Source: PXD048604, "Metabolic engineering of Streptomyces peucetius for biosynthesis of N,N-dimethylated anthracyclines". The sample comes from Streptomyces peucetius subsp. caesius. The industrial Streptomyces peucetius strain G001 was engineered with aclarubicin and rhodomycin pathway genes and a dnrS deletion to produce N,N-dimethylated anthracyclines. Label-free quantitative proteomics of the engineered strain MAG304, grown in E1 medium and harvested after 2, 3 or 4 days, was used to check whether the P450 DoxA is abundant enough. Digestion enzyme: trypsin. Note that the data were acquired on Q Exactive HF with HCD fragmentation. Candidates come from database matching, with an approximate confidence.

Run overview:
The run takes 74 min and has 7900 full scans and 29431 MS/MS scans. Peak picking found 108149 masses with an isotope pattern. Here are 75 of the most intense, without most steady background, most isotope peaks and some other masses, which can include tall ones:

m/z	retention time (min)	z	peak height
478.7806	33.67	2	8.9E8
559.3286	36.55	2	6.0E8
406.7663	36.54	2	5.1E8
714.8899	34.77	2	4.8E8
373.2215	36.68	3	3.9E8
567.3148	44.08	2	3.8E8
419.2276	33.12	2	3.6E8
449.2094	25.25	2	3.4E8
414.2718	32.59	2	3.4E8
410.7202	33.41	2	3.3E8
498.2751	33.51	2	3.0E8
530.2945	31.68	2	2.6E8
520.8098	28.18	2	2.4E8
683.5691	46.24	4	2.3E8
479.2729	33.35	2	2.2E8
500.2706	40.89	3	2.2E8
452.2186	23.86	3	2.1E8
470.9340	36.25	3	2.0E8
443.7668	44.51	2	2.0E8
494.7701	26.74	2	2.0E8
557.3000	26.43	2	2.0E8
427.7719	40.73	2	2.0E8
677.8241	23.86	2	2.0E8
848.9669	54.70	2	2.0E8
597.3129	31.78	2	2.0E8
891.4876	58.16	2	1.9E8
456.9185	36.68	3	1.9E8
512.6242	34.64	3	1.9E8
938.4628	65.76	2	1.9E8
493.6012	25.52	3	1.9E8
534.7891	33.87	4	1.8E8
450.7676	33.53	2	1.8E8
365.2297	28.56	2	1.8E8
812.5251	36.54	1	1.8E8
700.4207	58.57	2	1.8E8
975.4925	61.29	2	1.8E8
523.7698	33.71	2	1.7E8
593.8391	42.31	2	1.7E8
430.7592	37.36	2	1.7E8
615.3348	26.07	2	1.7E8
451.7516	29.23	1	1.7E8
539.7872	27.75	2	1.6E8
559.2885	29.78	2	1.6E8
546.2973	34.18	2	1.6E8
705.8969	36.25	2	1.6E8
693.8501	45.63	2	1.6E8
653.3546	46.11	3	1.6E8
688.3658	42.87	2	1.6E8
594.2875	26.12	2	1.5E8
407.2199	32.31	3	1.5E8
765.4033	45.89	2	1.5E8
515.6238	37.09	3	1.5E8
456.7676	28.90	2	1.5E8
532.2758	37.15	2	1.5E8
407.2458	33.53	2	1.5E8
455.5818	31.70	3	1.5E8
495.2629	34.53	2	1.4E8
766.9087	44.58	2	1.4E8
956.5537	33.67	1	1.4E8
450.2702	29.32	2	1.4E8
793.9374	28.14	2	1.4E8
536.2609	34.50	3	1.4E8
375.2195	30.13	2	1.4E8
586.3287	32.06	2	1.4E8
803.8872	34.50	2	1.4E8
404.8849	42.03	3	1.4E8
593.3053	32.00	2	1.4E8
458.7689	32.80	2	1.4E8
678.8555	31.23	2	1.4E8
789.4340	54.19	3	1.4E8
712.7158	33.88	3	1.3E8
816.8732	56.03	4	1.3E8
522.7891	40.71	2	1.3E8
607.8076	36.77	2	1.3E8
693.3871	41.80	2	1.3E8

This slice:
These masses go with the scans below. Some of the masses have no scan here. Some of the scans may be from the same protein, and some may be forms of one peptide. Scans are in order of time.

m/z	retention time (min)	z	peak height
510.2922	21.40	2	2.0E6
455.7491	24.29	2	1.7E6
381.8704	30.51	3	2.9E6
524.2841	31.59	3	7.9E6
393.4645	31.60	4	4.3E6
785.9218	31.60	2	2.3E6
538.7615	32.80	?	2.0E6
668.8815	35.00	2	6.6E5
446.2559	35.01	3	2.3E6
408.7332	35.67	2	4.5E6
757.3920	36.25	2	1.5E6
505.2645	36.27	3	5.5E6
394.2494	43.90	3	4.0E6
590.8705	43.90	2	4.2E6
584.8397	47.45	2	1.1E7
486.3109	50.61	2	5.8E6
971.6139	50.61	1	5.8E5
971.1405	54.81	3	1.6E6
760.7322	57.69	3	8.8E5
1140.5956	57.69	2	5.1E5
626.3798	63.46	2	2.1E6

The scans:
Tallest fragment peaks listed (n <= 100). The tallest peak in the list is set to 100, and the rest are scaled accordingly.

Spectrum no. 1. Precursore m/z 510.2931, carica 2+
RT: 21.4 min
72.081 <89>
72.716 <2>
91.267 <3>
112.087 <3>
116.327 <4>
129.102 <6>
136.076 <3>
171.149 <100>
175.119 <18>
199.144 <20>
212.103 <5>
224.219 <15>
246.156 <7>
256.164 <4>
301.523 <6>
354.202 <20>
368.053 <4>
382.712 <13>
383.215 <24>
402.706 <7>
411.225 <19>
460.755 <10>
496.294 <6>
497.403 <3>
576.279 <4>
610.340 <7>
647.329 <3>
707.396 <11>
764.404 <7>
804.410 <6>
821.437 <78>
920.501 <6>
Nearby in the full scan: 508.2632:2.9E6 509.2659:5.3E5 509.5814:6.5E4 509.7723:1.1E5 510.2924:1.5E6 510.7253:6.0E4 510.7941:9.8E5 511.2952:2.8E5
Peptide matches:
* VVGGPNIHAR (99%)
Protein: Ribonuclease J (rnj, A0ABY6IG02)
Fragment ions:
72.081: V immonium
112.087: R-NH3 immonium
171.149: a2
175.119: y1
199.144: b2
212.103: int(PN)
246.156: y2
256.164: b3
354.202: y6++
382.712: y7++
383.215: y3
402.706: y8-NH3++
411.225: y8++
460.755: y9++
496.294: y4
610.340: y5
707.396: y6
804.410: y8-NH3
821.437: y8
920.501: y9

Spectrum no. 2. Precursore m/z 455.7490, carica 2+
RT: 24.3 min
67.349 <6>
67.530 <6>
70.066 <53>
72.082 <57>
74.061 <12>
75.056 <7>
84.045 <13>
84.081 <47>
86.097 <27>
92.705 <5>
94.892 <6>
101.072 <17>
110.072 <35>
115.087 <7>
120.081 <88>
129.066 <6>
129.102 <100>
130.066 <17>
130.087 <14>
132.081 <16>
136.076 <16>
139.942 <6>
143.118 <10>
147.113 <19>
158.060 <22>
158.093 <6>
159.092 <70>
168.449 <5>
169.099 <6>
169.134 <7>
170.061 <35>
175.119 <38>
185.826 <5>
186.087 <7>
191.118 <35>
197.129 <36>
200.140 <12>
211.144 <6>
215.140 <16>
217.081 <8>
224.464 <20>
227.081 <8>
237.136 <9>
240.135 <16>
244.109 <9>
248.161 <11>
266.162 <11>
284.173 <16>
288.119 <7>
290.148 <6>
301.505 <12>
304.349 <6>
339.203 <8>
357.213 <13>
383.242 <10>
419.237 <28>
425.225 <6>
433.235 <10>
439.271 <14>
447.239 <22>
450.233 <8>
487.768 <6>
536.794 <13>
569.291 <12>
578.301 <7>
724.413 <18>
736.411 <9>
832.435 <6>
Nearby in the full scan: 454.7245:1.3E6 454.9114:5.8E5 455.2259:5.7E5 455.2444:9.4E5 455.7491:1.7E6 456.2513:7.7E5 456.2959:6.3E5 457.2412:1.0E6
Peptide matches:
* WGANVVHK (85%)
* anything else (15%)
Protein: Ribonuclease J (rnj, A0ABY6IG02)
Fragment ions:
72.082: V immonium
84.081: K-NH3 immonium
110.072: H immonium
129.102: y1-H2O
130.087: y1-NH3
147.113: y1
159.092: W immonium
244.109: b2
266.162: y2-H2O
284.173: y2
383.242: y3
447.239: precursor-NH3++
724.413: y7

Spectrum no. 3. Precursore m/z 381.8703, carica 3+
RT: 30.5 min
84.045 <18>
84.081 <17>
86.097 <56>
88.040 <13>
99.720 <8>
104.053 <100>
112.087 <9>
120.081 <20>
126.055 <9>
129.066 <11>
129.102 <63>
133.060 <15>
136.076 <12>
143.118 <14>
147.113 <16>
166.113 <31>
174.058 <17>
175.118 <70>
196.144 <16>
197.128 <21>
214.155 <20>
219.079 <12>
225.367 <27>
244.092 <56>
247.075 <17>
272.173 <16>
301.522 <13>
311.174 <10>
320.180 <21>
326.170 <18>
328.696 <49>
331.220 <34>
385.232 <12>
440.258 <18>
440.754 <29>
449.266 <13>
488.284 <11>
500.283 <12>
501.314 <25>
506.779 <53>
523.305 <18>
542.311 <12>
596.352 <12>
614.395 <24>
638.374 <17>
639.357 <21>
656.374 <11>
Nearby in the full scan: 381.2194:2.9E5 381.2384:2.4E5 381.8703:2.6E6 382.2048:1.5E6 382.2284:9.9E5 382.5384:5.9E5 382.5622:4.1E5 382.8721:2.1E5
Peptide matches:
* MDQLPLDRR (99%)
Protein: Ribonuclease J (rnj, A0ABY6IG02)
Fragment ions:
84.045: Q-NH3 immonium
86.097: L/I immonium
88.040: D immonium
104.053: M immonium
112.087: R-NH3 immonium
166.113: y2++
175.118: y1
219.079: a2
244.092: int(DQ)
247.075: b2
320.180: y5-NH3++
326.170: int(PLD)
328.696: y5++
331.220: y2
385.232: y6++
440.258: y7-H2O++
440.754: y7-NH3++
449.266: y7++
506.779: y8++
542.311: y4-NH3
638.374: y5-H2O
639.357: y5-NH3
656.374: y5

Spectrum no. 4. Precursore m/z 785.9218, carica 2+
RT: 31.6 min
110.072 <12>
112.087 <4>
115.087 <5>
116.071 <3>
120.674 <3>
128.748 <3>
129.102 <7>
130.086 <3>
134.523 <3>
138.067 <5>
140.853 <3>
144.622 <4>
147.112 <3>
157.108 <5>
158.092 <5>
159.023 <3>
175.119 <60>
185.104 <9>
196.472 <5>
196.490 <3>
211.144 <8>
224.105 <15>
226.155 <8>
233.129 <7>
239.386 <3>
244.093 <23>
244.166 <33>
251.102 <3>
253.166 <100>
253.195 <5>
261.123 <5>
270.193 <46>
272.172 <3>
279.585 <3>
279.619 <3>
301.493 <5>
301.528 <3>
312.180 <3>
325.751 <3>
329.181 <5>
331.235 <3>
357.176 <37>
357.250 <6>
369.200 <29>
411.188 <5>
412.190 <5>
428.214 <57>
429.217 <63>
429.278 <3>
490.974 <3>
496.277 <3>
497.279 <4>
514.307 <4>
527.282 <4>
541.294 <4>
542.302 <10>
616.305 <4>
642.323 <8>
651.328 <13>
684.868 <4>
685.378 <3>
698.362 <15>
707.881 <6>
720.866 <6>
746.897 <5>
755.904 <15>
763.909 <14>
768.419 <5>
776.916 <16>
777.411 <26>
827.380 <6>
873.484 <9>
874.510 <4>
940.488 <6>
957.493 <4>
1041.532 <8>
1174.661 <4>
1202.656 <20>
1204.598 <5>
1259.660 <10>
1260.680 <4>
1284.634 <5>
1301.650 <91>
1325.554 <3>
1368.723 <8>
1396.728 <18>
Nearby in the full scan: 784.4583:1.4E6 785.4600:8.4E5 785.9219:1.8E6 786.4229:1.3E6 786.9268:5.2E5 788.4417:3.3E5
Peptide matches:
* IRPYTLEVTEGHR (99%)
Protein: Ribonuclease J (rnj, A0ABY6IG02)
Fragment ions:
110.072: H immonium
112.087: R-NH3 immonium
157.108: y1-H2O
158.092: y1-NH3
175.119: y1
233.129: int(PY-CO)
253.166: b2-NH3
261.123: int(PY)
270.193: b2
312.180: y2
369.200: y3
642.323: y11-H2O++
651.328: y11++
698.362: y6
720.866: y12-NH3++
776.916: precursor-H2O++
777.411: precursor-NH3++
873.484: b7
940.488: y8
1041.532: y9
1202.656: b10
1204.598: y10
1259.660: b11
1284.634: y11-NH3
1301.650: y11
1368.723: a12
1396.728: b12

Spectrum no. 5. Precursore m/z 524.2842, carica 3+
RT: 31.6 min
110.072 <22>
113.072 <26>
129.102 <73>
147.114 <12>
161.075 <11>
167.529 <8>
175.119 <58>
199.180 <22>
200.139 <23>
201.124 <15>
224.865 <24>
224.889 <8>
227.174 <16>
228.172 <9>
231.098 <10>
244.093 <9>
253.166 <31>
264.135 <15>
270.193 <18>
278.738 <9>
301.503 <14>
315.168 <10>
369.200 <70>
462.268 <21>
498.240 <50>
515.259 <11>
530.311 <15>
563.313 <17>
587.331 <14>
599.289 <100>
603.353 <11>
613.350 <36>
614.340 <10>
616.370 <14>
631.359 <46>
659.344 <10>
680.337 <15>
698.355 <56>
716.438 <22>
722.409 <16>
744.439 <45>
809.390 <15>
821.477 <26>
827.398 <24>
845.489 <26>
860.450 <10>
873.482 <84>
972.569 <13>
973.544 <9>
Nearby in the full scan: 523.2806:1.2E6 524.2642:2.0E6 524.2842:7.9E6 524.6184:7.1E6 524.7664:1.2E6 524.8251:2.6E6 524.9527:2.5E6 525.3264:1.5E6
The same neutral mass as scan 4, in a different charge state and at about the same time. The peaks in common include scan 4's b2, b7, y1, y3 and y6.
Peptide matches:
* IRPYTLEVTEGHR (99%)
Protein: Ribonuclease J (rnj, A0ABY6IG02)
Fragment ions:
110.072: H immonium
175.119: y1
201.124: int(VT)
231.098: int(TE)
253.166: b2-NH3
270.193: b2
369.200: y3
498.240: y4
530.311: b4
599.289: y5
613.350: b5-H2O
614.340: b5-NH3
631.359: b5
680.337: y6-H2O
698.355: y6
744.439: b6
809.390: y7-H2O
827.398: y7
845.489: a7
873.482: b7
972.569: b8

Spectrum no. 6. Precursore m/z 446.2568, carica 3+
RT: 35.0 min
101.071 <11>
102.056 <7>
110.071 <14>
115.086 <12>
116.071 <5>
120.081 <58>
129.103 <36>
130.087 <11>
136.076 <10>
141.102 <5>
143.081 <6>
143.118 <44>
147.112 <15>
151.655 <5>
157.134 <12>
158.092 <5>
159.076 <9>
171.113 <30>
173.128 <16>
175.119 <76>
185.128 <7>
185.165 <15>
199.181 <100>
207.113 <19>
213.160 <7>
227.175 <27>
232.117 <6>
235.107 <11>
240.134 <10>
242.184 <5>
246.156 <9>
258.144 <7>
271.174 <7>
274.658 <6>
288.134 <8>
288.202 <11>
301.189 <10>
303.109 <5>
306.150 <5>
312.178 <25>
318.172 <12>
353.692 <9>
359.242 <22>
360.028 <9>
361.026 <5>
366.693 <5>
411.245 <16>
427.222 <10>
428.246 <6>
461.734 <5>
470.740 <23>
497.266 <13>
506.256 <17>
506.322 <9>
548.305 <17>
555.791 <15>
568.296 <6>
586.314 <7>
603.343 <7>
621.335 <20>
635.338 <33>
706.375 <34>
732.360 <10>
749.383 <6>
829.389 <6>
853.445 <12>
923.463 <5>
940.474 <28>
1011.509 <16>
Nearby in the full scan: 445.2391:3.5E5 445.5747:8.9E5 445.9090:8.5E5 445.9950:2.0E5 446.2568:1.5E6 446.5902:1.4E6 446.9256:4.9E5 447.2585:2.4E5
Peptide matches:
* IIVASFASHVHR (99%)
Protein: Ribonuclease J (rnj, A0ABY6IG02)
Fragment ions:
110.071: H immonium
120.081: F immonium
143.118: int(VA-CO)
158.092: y1-NH3
159.076: int(AS)
171.113: int(VA)
175.119: y1
185.165: int(IV-CO)
199.181: a2
207.113: int(SF-CO)
213.160: int(IV)
227.175: b2
235.107: int(SF)
240.134: int(VAS-H2O)
258.144: int(VAS)
274.658: y4++
312.178: y2
318.172: y5++
353.692: y6++
411.245: y3
427.222: y7++
461.734: y8-H2O++
470.740: y8++
506.256: y9++
548.305: y4
555.791: y10++
635.338: y5
706.375: y6
853.445: y7
940.474: y8
1011.509: y9

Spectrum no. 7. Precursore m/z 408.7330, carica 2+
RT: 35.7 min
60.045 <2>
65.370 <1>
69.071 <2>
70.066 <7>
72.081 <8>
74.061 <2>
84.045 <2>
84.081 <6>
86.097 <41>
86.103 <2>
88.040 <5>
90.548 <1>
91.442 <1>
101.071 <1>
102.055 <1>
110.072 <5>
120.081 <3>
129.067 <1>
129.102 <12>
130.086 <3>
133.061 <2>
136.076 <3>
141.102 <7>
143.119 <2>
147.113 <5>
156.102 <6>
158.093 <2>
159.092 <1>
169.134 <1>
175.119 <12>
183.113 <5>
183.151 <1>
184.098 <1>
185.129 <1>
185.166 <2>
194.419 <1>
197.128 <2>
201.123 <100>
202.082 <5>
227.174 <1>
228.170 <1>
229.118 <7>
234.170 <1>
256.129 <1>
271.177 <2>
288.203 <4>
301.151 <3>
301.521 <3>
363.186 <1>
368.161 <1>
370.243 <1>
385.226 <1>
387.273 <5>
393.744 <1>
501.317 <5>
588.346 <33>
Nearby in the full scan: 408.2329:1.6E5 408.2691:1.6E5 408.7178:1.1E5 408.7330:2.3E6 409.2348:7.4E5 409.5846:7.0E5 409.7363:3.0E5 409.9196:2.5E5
Peptide matches:
* DISNVLR (98%)
Protein: Ribonuclease J (rnj, A0ABY6IG02)
Fragment ions:
60.045: S immonium
72.081: V immonium
86.097: L/I immonium
88.040: a1
158.093: y1-NH3
175.119: y1
201.123: a2
202.082: int(SN)
229.118: b2
271.177: y2-NH3
288.203: y2
301.151: int(SNV)
370.243: y3-NH3
387.273: y3
501.317: y4
588.346: y5

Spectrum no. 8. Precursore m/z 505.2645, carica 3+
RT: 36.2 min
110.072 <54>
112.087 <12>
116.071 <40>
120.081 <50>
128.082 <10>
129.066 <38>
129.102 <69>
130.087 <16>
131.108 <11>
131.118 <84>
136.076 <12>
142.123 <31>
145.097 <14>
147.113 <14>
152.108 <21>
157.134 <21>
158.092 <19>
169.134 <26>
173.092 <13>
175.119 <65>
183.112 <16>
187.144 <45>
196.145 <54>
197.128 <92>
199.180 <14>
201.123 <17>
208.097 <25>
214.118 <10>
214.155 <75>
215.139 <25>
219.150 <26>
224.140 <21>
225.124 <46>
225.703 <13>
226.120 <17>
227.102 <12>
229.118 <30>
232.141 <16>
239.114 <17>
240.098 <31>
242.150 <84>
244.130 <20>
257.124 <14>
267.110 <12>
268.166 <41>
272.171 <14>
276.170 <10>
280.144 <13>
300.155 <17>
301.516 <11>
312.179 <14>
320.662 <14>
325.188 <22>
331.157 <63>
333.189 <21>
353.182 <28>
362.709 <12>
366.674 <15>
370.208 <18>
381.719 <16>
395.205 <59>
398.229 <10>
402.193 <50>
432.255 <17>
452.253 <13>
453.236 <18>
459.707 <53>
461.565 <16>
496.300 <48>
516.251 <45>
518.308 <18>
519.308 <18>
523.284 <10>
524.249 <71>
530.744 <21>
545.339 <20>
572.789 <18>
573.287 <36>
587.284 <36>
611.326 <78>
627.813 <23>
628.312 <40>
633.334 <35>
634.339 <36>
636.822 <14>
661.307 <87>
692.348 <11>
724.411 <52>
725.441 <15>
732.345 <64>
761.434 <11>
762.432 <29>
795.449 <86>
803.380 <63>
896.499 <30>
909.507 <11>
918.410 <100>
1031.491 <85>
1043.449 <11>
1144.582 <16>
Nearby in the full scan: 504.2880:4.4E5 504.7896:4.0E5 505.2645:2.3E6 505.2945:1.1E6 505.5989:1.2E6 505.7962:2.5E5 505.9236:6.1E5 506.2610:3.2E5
Peptide matches:
* IQQILDAAHEYGR (99%)
Protein: Ribonuclease J (rnj, A0ABY6IG02)
Fragment ions:
110.072: H immonium
112.087: R-NH3 immonium
136.076: Y immonium
158.092: y1-NH3
175.119: y1
201.123: int(LD-CO)
214.155: a2
224.140: b2-H2O
225.124: b2-NH3
229.118: int(LD)
232.141: y2
239.114: int(HE-CO)
242.150: b2
257.124: int(QQ)
267.110: int(HE)
300.155: int(LDA)
331.157: y5++
353.182: b3-NH3
366.674: y6++
370.208: b3
395.205: y3
402.193: y7++
459.707: y8++
516.251: y9++
524.249: y4
572.789: y10++
627.813: y11-H2O++
628.312: y11-NH3++
636.822: y11++
661.307: y5
732.345: y6
803.380: y7
918.410: y8
1031.491: y9
1144.582: y10
Probably co-isolated: LTALDALHR [z=2] - b2 215.139, y2 312.179, y4 496.300, y5 611.326, y6 724.411, y7 795.449, y8 896.499

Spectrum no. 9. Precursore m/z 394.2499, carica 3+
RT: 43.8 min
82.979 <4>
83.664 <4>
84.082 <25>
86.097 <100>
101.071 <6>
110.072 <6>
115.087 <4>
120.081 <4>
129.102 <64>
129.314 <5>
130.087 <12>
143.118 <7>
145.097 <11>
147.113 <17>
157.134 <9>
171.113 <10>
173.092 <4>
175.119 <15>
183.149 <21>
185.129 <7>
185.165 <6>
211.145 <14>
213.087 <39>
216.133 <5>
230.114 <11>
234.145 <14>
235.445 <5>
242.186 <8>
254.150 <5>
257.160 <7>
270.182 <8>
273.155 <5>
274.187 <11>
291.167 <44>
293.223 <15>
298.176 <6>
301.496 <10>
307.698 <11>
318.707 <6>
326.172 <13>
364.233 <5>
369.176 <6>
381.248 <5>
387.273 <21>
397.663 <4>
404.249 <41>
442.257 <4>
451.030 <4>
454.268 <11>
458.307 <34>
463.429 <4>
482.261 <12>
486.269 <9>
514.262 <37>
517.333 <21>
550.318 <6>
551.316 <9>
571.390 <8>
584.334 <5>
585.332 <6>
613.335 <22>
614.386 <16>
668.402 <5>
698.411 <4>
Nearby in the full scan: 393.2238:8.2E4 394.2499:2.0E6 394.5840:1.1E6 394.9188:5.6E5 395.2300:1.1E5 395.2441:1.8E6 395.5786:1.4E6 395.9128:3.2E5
Peptide matches:
* LKPDIPLIGSK (99%)
Protein: Ribonuclease J (rnj, A0ABY6IG02)
Fragment ions:
84.082: K-NH3 immonium
86.097: L/I immonium
129.102: y1-H2O
130.087: y1-NH3
147.113: y1
216.133: y2-H2O
234.145: y2
242.186: b2
273.155: y3-H2O
291.167: y3
307.698: y6++
326.172: int(PDI)
381.248: int(PLIG)
404.249: y4
454.268: b4
517.333: y5
550.318: b5-NH3
614.386: y6
Probably co-isolated: IRDEVLALVR [z=3] - y1 175.119, y2 274.187, y3 387.273, y4 458.307, b4 514.262, y5 571.390, b5 613.335

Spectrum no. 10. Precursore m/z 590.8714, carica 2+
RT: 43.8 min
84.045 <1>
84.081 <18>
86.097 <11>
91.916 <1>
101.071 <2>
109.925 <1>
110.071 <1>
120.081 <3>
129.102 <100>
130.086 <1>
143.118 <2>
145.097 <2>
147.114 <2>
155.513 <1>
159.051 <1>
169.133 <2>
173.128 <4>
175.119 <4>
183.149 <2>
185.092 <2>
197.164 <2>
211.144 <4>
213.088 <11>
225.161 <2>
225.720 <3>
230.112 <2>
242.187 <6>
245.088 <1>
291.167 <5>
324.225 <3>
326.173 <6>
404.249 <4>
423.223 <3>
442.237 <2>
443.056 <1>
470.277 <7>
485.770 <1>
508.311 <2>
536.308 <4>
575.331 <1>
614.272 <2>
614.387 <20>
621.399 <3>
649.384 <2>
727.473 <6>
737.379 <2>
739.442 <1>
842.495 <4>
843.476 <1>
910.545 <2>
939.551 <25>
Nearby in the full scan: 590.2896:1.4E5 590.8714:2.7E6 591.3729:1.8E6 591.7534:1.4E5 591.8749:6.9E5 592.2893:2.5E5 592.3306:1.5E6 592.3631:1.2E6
Same neutral mass as scan 9, at another charge and at about the same time. Recurring here: that scan's b2, y1, y3, y4 and y6.
Peptide matches:
* LKPDIPLIGSK (99%)
Protein: Ribonuclease J (rnj, A0ABY6IG02)
Fragment ions:
84.081: K-NH3 immonium
86.097: L/I immonium
129.102: y1-H2O
130.086: y1-NH3
147.114: y1
225.161: b2-NH3
242.187: b2
291.167: y3
326.173: int(PDI)
404.249: y4
423.223: int(PDIP)
470.277: y9++
536.308: int(PDIPL)
614.387: y6
727.473: y7
842.495: y8
939.551: y9

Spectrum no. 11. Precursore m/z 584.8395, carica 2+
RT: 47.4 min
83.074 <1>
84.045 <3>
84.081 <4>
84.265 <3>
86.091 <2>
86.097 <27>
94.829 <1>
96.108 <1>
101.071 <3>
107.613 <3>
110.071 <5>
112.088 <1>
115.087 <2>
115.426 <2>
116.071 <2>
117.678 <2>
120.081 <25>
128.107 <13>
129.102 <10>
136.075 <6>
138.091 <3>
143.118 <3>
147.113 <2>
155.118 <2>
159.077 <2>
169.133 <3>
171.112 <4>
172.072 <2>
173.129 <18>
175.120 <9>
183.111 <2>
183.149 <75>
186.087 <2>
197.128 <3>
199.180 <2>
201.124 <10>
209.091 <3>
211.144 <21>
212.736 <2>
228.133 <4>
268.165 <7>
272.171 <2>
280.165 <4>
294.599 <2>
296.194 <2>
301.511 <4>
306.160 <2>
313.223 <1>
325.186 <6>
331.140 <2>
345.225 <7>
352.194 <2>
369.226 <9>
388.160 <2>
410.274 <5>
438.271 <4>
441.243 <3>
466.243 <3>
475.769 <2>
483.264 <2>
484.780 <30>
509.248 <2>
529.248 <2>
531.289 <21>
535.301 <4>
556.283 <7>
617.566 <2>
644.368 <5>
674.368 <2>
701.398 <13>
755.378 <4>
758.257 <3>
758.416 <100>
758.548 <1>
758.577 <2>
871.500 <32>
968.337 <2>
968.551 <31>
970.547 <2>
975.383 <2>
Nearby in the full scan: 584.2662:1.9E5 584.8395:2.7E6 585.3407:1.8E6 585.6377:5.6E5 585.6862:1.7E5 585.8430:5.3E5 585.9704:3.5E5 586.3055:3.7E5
Peptide matches:
* VTPLGGLGEIGR (99%)
Protein: Ribonuclease J (rnj, A0ABY6IG02)
Fragment ions:
84.045: E-H2O immonium
86.097: L/I immonium
112.088: R-NH3 immonium
143.118: int(LG-CO)
171.112: int(LG)
173.129: a2
175.120: y1
183.111: b2-H2O
183.149: int(PL-CO)
201.124: b2
211.144: int(PL)
228.133: int(LGG)
268.165: int(PLG)
280.165: b3-H2O
325.186: int(PLGG)
345.225: y3
438.271: int(PLGGL)
475.769: y10-H2O++
484.780: y10++
531.289: y5
535.301: y11++
644.368: y6
701.398: y7
758.416: y8
871.500: y9
968.551: y10

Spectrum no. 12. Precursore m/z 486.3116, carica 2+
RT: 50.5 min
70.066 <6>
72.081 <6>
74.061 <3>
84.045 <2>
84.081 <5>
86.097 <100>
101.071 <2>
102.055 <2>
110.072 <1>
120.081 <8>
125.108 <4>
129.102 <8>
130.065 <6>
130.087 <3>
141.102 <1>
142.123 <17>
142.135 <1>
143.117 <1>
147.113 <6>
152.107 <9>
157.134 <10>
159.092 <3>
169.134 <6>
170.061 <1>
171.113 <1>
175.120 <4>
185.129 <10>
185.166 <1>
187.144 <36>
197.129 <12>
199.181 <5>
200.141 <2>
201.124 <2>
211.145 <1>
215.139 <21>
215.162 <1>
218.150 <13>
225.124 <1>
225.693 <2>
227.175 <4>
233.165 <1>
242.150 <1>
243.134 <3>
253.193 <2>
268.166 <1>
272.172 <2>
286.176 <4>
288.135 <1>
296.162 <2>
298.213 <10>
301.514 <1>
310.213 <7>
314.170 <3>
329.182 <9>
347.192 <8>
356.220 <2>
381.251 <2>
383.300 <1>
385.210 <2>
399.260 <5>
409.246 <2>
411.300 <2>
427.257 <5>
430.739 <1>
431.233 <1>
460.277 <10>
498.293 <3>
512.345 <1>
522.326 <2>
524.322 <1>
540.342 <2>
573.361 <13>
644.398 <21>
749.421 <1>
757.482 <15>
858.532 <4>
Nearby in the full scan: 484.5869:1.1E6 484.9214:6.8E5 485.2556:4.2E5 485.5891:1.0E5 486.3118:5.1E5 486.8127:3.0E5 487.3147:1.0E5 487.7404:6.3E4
Peptide matches:
* LTLALIEAK (99%)
Protein: Ribonuclease J (rnj, A0ABY6IG02)
Fragment ions:
74.061: T immonium
84.045: E-H2O immonium
84.081: K-NH3 immonium
86.097: L/I immonium
102.055: E immonium
129.102: y1-H2O
130.087: y1-NH3
147.113: y1
157.134: int(LA-CO)
185.129: int(LA)
187.144: a2
197.129: b2-H2O
199.181: int(LI-CO)
200.141: y2-H2O
201.124: y2-NH3
215.139: b2
218.150: y2
225.124: int(IE-H2O)
227.175: int(LI)
243.134: int(IE)
268.166: int(TLA-H2O)
286.176: int(TLA)
296.162: int(IEA-H2O)
298.213: int(LAL)
310.213: b3-H2O
314.170: int(IEA)
329.182: y3-H2O
347.192: y3
356.220: int(LIE)
381.251: b4-H2O
399.260: b4
411.300: int(LALI)
427.257: int(ALIE)
460.277: y4
512.345: b5
573.361: y5
644.398: y6
757.482: y7
858.532: y8

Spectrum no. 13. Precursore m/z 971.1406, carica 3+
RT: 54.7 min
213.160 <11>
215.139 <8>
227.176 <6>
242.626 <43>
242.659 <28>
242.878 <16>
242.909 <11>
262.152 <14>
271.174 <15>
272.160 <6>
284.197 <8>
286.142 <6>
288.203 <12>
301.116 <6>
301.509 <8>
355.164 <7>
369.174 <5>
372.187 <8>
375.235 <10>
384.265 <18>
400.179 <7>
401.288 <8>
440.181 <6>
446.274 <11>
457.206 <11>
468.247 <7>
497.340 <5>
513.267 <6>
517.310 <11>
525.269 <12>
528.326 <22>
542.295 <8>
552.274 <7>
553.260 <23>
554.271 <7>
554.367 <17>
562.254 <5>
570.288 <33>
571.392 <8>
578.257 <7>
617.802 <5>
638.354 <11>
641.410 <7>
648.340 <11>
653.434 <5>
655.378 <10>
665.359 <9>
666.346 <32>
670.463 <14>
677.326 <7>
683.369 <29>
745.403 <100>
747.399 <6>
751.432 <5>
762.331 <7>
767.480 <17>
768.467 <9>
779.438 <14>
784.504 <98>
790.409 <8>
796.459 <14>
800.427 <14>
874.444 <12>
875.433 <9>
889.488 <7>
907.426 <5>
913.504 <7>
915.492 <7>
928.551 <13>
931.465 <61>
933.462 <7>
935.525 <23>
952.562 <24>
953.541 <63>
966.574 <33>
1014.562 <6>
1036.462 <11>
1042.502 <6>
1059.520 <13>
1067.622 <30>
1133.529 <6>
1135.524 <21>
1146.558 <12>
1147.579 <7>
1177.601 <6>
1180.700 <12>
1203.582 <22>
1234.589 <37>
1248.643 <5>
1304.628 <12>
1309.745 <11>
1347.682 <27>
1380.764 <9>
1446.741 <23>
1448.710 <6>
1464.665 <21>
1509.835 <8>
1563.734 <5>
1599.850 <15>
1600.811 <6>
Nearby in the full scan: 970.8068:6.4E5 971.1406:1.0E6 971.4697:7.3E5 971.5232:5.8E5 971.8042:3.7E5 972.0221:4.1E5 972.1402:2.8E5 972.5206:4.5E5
Peptide matches:
* TLDDLPDHEVVLVC[Carbamidomethyl]TGSQGEPMAALSR selected as M+1 (99%)
Protein: Ribonuclease J (rnj, A0ABY6IG02)
Fragment ions:
215.139: b2
262.152: y2
272.160: int(ALS)
375.235: y3
446.274: y4
517.310: y5
578.257: int(PDHEV)
617.802: b11++
648.340: y6
677.326: int(PDHEVV)
745.403: y7
874.444: y8
907.426: b8
931.465: y9
1036.462: b9
1042.502: y10-NH3
1059.520: y10
1135.524: b10
1146.558: y11
1203.582: y12
1234.589: b11
1304.628: y13
1347.682: b12
1446.741: b13
1464.665: y14
1563.734: y15

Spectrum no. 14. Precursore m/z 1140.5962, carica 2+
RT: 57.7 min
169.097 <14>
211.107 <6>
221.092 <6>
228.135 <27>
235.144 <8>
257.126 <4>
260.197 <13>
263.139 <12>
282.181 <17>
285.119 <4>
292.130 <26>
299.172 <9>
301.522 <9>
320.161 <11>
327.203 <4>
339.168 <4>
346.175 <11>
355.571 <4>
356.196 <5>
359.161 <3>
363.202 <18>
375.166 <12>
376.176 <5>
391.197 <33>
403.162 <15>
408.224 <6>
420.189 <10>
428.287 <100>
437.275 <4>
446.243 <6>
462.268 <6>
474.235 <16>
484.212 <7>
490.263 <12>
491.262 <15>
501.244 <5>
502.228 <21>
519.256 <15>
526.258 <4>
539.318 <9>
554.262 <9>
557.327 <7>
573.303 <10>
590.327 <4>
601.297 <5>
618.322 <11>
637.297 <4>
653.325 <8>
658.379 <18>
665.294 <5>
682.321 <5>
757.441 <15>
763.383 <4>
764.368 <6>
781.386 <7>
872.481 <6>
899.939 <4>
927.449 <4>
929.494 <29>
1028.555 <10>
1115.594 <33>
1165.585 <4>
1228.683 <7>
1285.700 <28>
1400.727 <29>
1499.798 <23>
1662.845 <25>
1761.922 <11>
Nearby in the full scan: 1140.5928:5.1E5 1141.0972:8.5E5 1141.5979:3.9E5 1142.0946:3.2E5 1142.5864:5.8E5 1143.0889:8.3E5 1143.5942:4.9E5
Peptide matches:
* VQAGYVYVDGLSVGDVTEPALK (99%)
Protein: Ribonuclease J (rnj, A0ABY6IG02)
Fragment ions:
169.097: int(PA)
211.107: b2-NH3
221.092: int(GY)
228.135: b2
235.144: int(YV-CO)
257.126: int(QAG)
260.197: y2
263.139: int(YV)
282.181: int(PAL)
292.130: int(AGY)
299.172: b3
320.161: int(GYV)
339.168: b4-NH3
356.196: b4
391.197: int(AGYV)
420.189: int(QAGY)
428.287: y4
491.262: a5
501.244: b5-H2O
502.228: b5-NH3
519.256: b5
539.318: y5-H2O
557.327: y5
590.327: a6
601.297: b6-NH3
618.322: b6
658.379: y6
757.441: y7
763.383: b7-H2O
764.368: b7-NH3
781.386: b7
872.481: y8
929.494: y9
1028.555: y10
1115.594: y11
1165.585: b11
1228.683: y12
1285.700: y13
1400.727: y14
1499.798: y15
1662.845: y16
1761.922: y17

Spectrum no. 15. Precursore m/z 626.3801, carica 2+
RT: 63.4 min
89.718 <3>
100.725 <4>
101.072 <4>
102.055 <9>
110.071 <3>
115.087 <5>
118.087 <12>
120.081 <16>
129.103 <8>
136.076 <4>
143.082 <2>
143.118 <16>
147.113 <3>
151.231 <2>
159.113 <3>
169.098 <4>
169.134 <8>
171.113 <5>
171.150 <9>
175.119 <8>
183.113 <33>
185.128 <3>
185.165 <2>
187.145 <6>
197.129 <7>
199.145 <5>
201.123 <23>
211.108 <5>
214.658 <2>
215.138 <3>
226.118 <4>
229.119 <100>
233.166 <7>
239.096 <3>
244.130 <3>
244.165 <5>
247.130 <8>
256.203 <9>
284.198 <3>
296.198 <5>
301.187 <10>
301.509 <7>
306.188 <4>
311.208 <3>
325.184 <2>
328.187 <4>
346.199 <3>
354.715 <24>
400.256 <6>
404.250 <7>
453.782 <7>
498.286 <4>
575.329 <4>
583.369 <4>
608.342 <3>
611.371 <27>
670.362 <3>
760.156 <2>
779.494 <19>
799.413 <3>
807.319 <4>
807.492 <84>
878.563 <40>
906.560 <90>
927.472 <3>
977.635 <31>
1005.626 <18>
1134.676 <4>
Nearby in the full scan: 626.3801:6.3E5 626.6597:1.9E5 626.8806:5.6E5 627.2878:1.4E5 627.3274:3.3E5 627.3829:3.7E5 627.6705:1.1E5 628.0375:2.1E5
Peptide matches:
* RPMILPVVVEV (99%)
Protein: Ribonuclease J (rnj, A0ABY6IG02)
Fragment ions:
102.055: E immonium
118.087: y1
169.134: int(PV-CO)
171.150: int(VV-CO)
197.129: int(PV)
199.145: int(VV)
229.119: y2-H2O
247.130: y2
296.198: int(PVV)
306.188: b5++
328.187: y3-H2O
346.199: y3
354.715: b6++
404.250: b7++
453.782: b8++
498.286: b4
611.371: b5
779.494: a7
807.492: b7
878.563: a8
906.560: b8
977.635: a9
1005.626: b9
1134.676: b10

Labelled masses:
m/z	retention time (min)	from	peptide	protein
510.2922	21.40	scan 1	VVGGPNIHAR	rnj
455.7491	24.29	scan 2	WGANVVHK	rnj
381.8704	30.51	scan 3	MDQLPLDRR	rnj
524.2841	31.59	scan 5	IRPYTLEVTEGHR	rnj
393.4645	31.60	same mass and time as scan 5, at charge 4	IRPYTLEVTEGHR	rnj
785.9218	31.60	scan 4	IRPYTLEVTEGHR	rnj
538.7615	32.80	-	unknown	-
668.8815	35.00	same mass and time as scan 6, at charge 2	IIVASFASHVHR	rnj
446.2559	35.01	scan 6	IIVASFASHVHR	rnj
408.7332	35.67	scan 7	DISNVLR	rnj
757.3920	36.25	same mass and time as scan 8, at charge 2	IQQILDAAHEYGR	rnj
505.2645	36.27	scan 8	IQQILDAAHEYGR	rnj
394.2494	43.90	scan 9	LKPDIPLIGSK	rnj
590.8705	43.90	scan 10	LKPDIPLIGSK	rnj
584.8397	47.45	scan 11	VTPLGGLGEIGR	rnj
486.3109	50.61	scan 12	LTLALIEAK	rnj
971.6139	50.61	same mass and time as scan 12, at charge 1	LTLALIEAK	rnj
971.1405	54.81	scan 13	TLDDLPDHEVVLVC[Carbamidomethyl]TGSQGEPMAALSR selected as M+1	rnj
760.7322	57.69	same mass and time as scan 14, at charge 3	VQAGYVYVDGLSVGDVTEPALK	rnj
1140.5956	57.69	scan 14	VQAGYVYVDGLSVGDVTEPALK	rnj
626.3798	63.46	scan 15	RPMILPVVVEV	rnj

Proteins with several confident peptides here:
- Scans 1, 2, 3, 4, 5, 6, 7, 8, 9, 10, 11, 12, 13, 14 and 15: 13 peptides of Ribonuclease J (rnj, A0ABY6IG02). These scans cover residues 21-32, 99-118, 124-136, 176-184, 220-226, 236-260, 294-320, 360-367, 444-465, 489-498 and 551-561 of its 561 residues.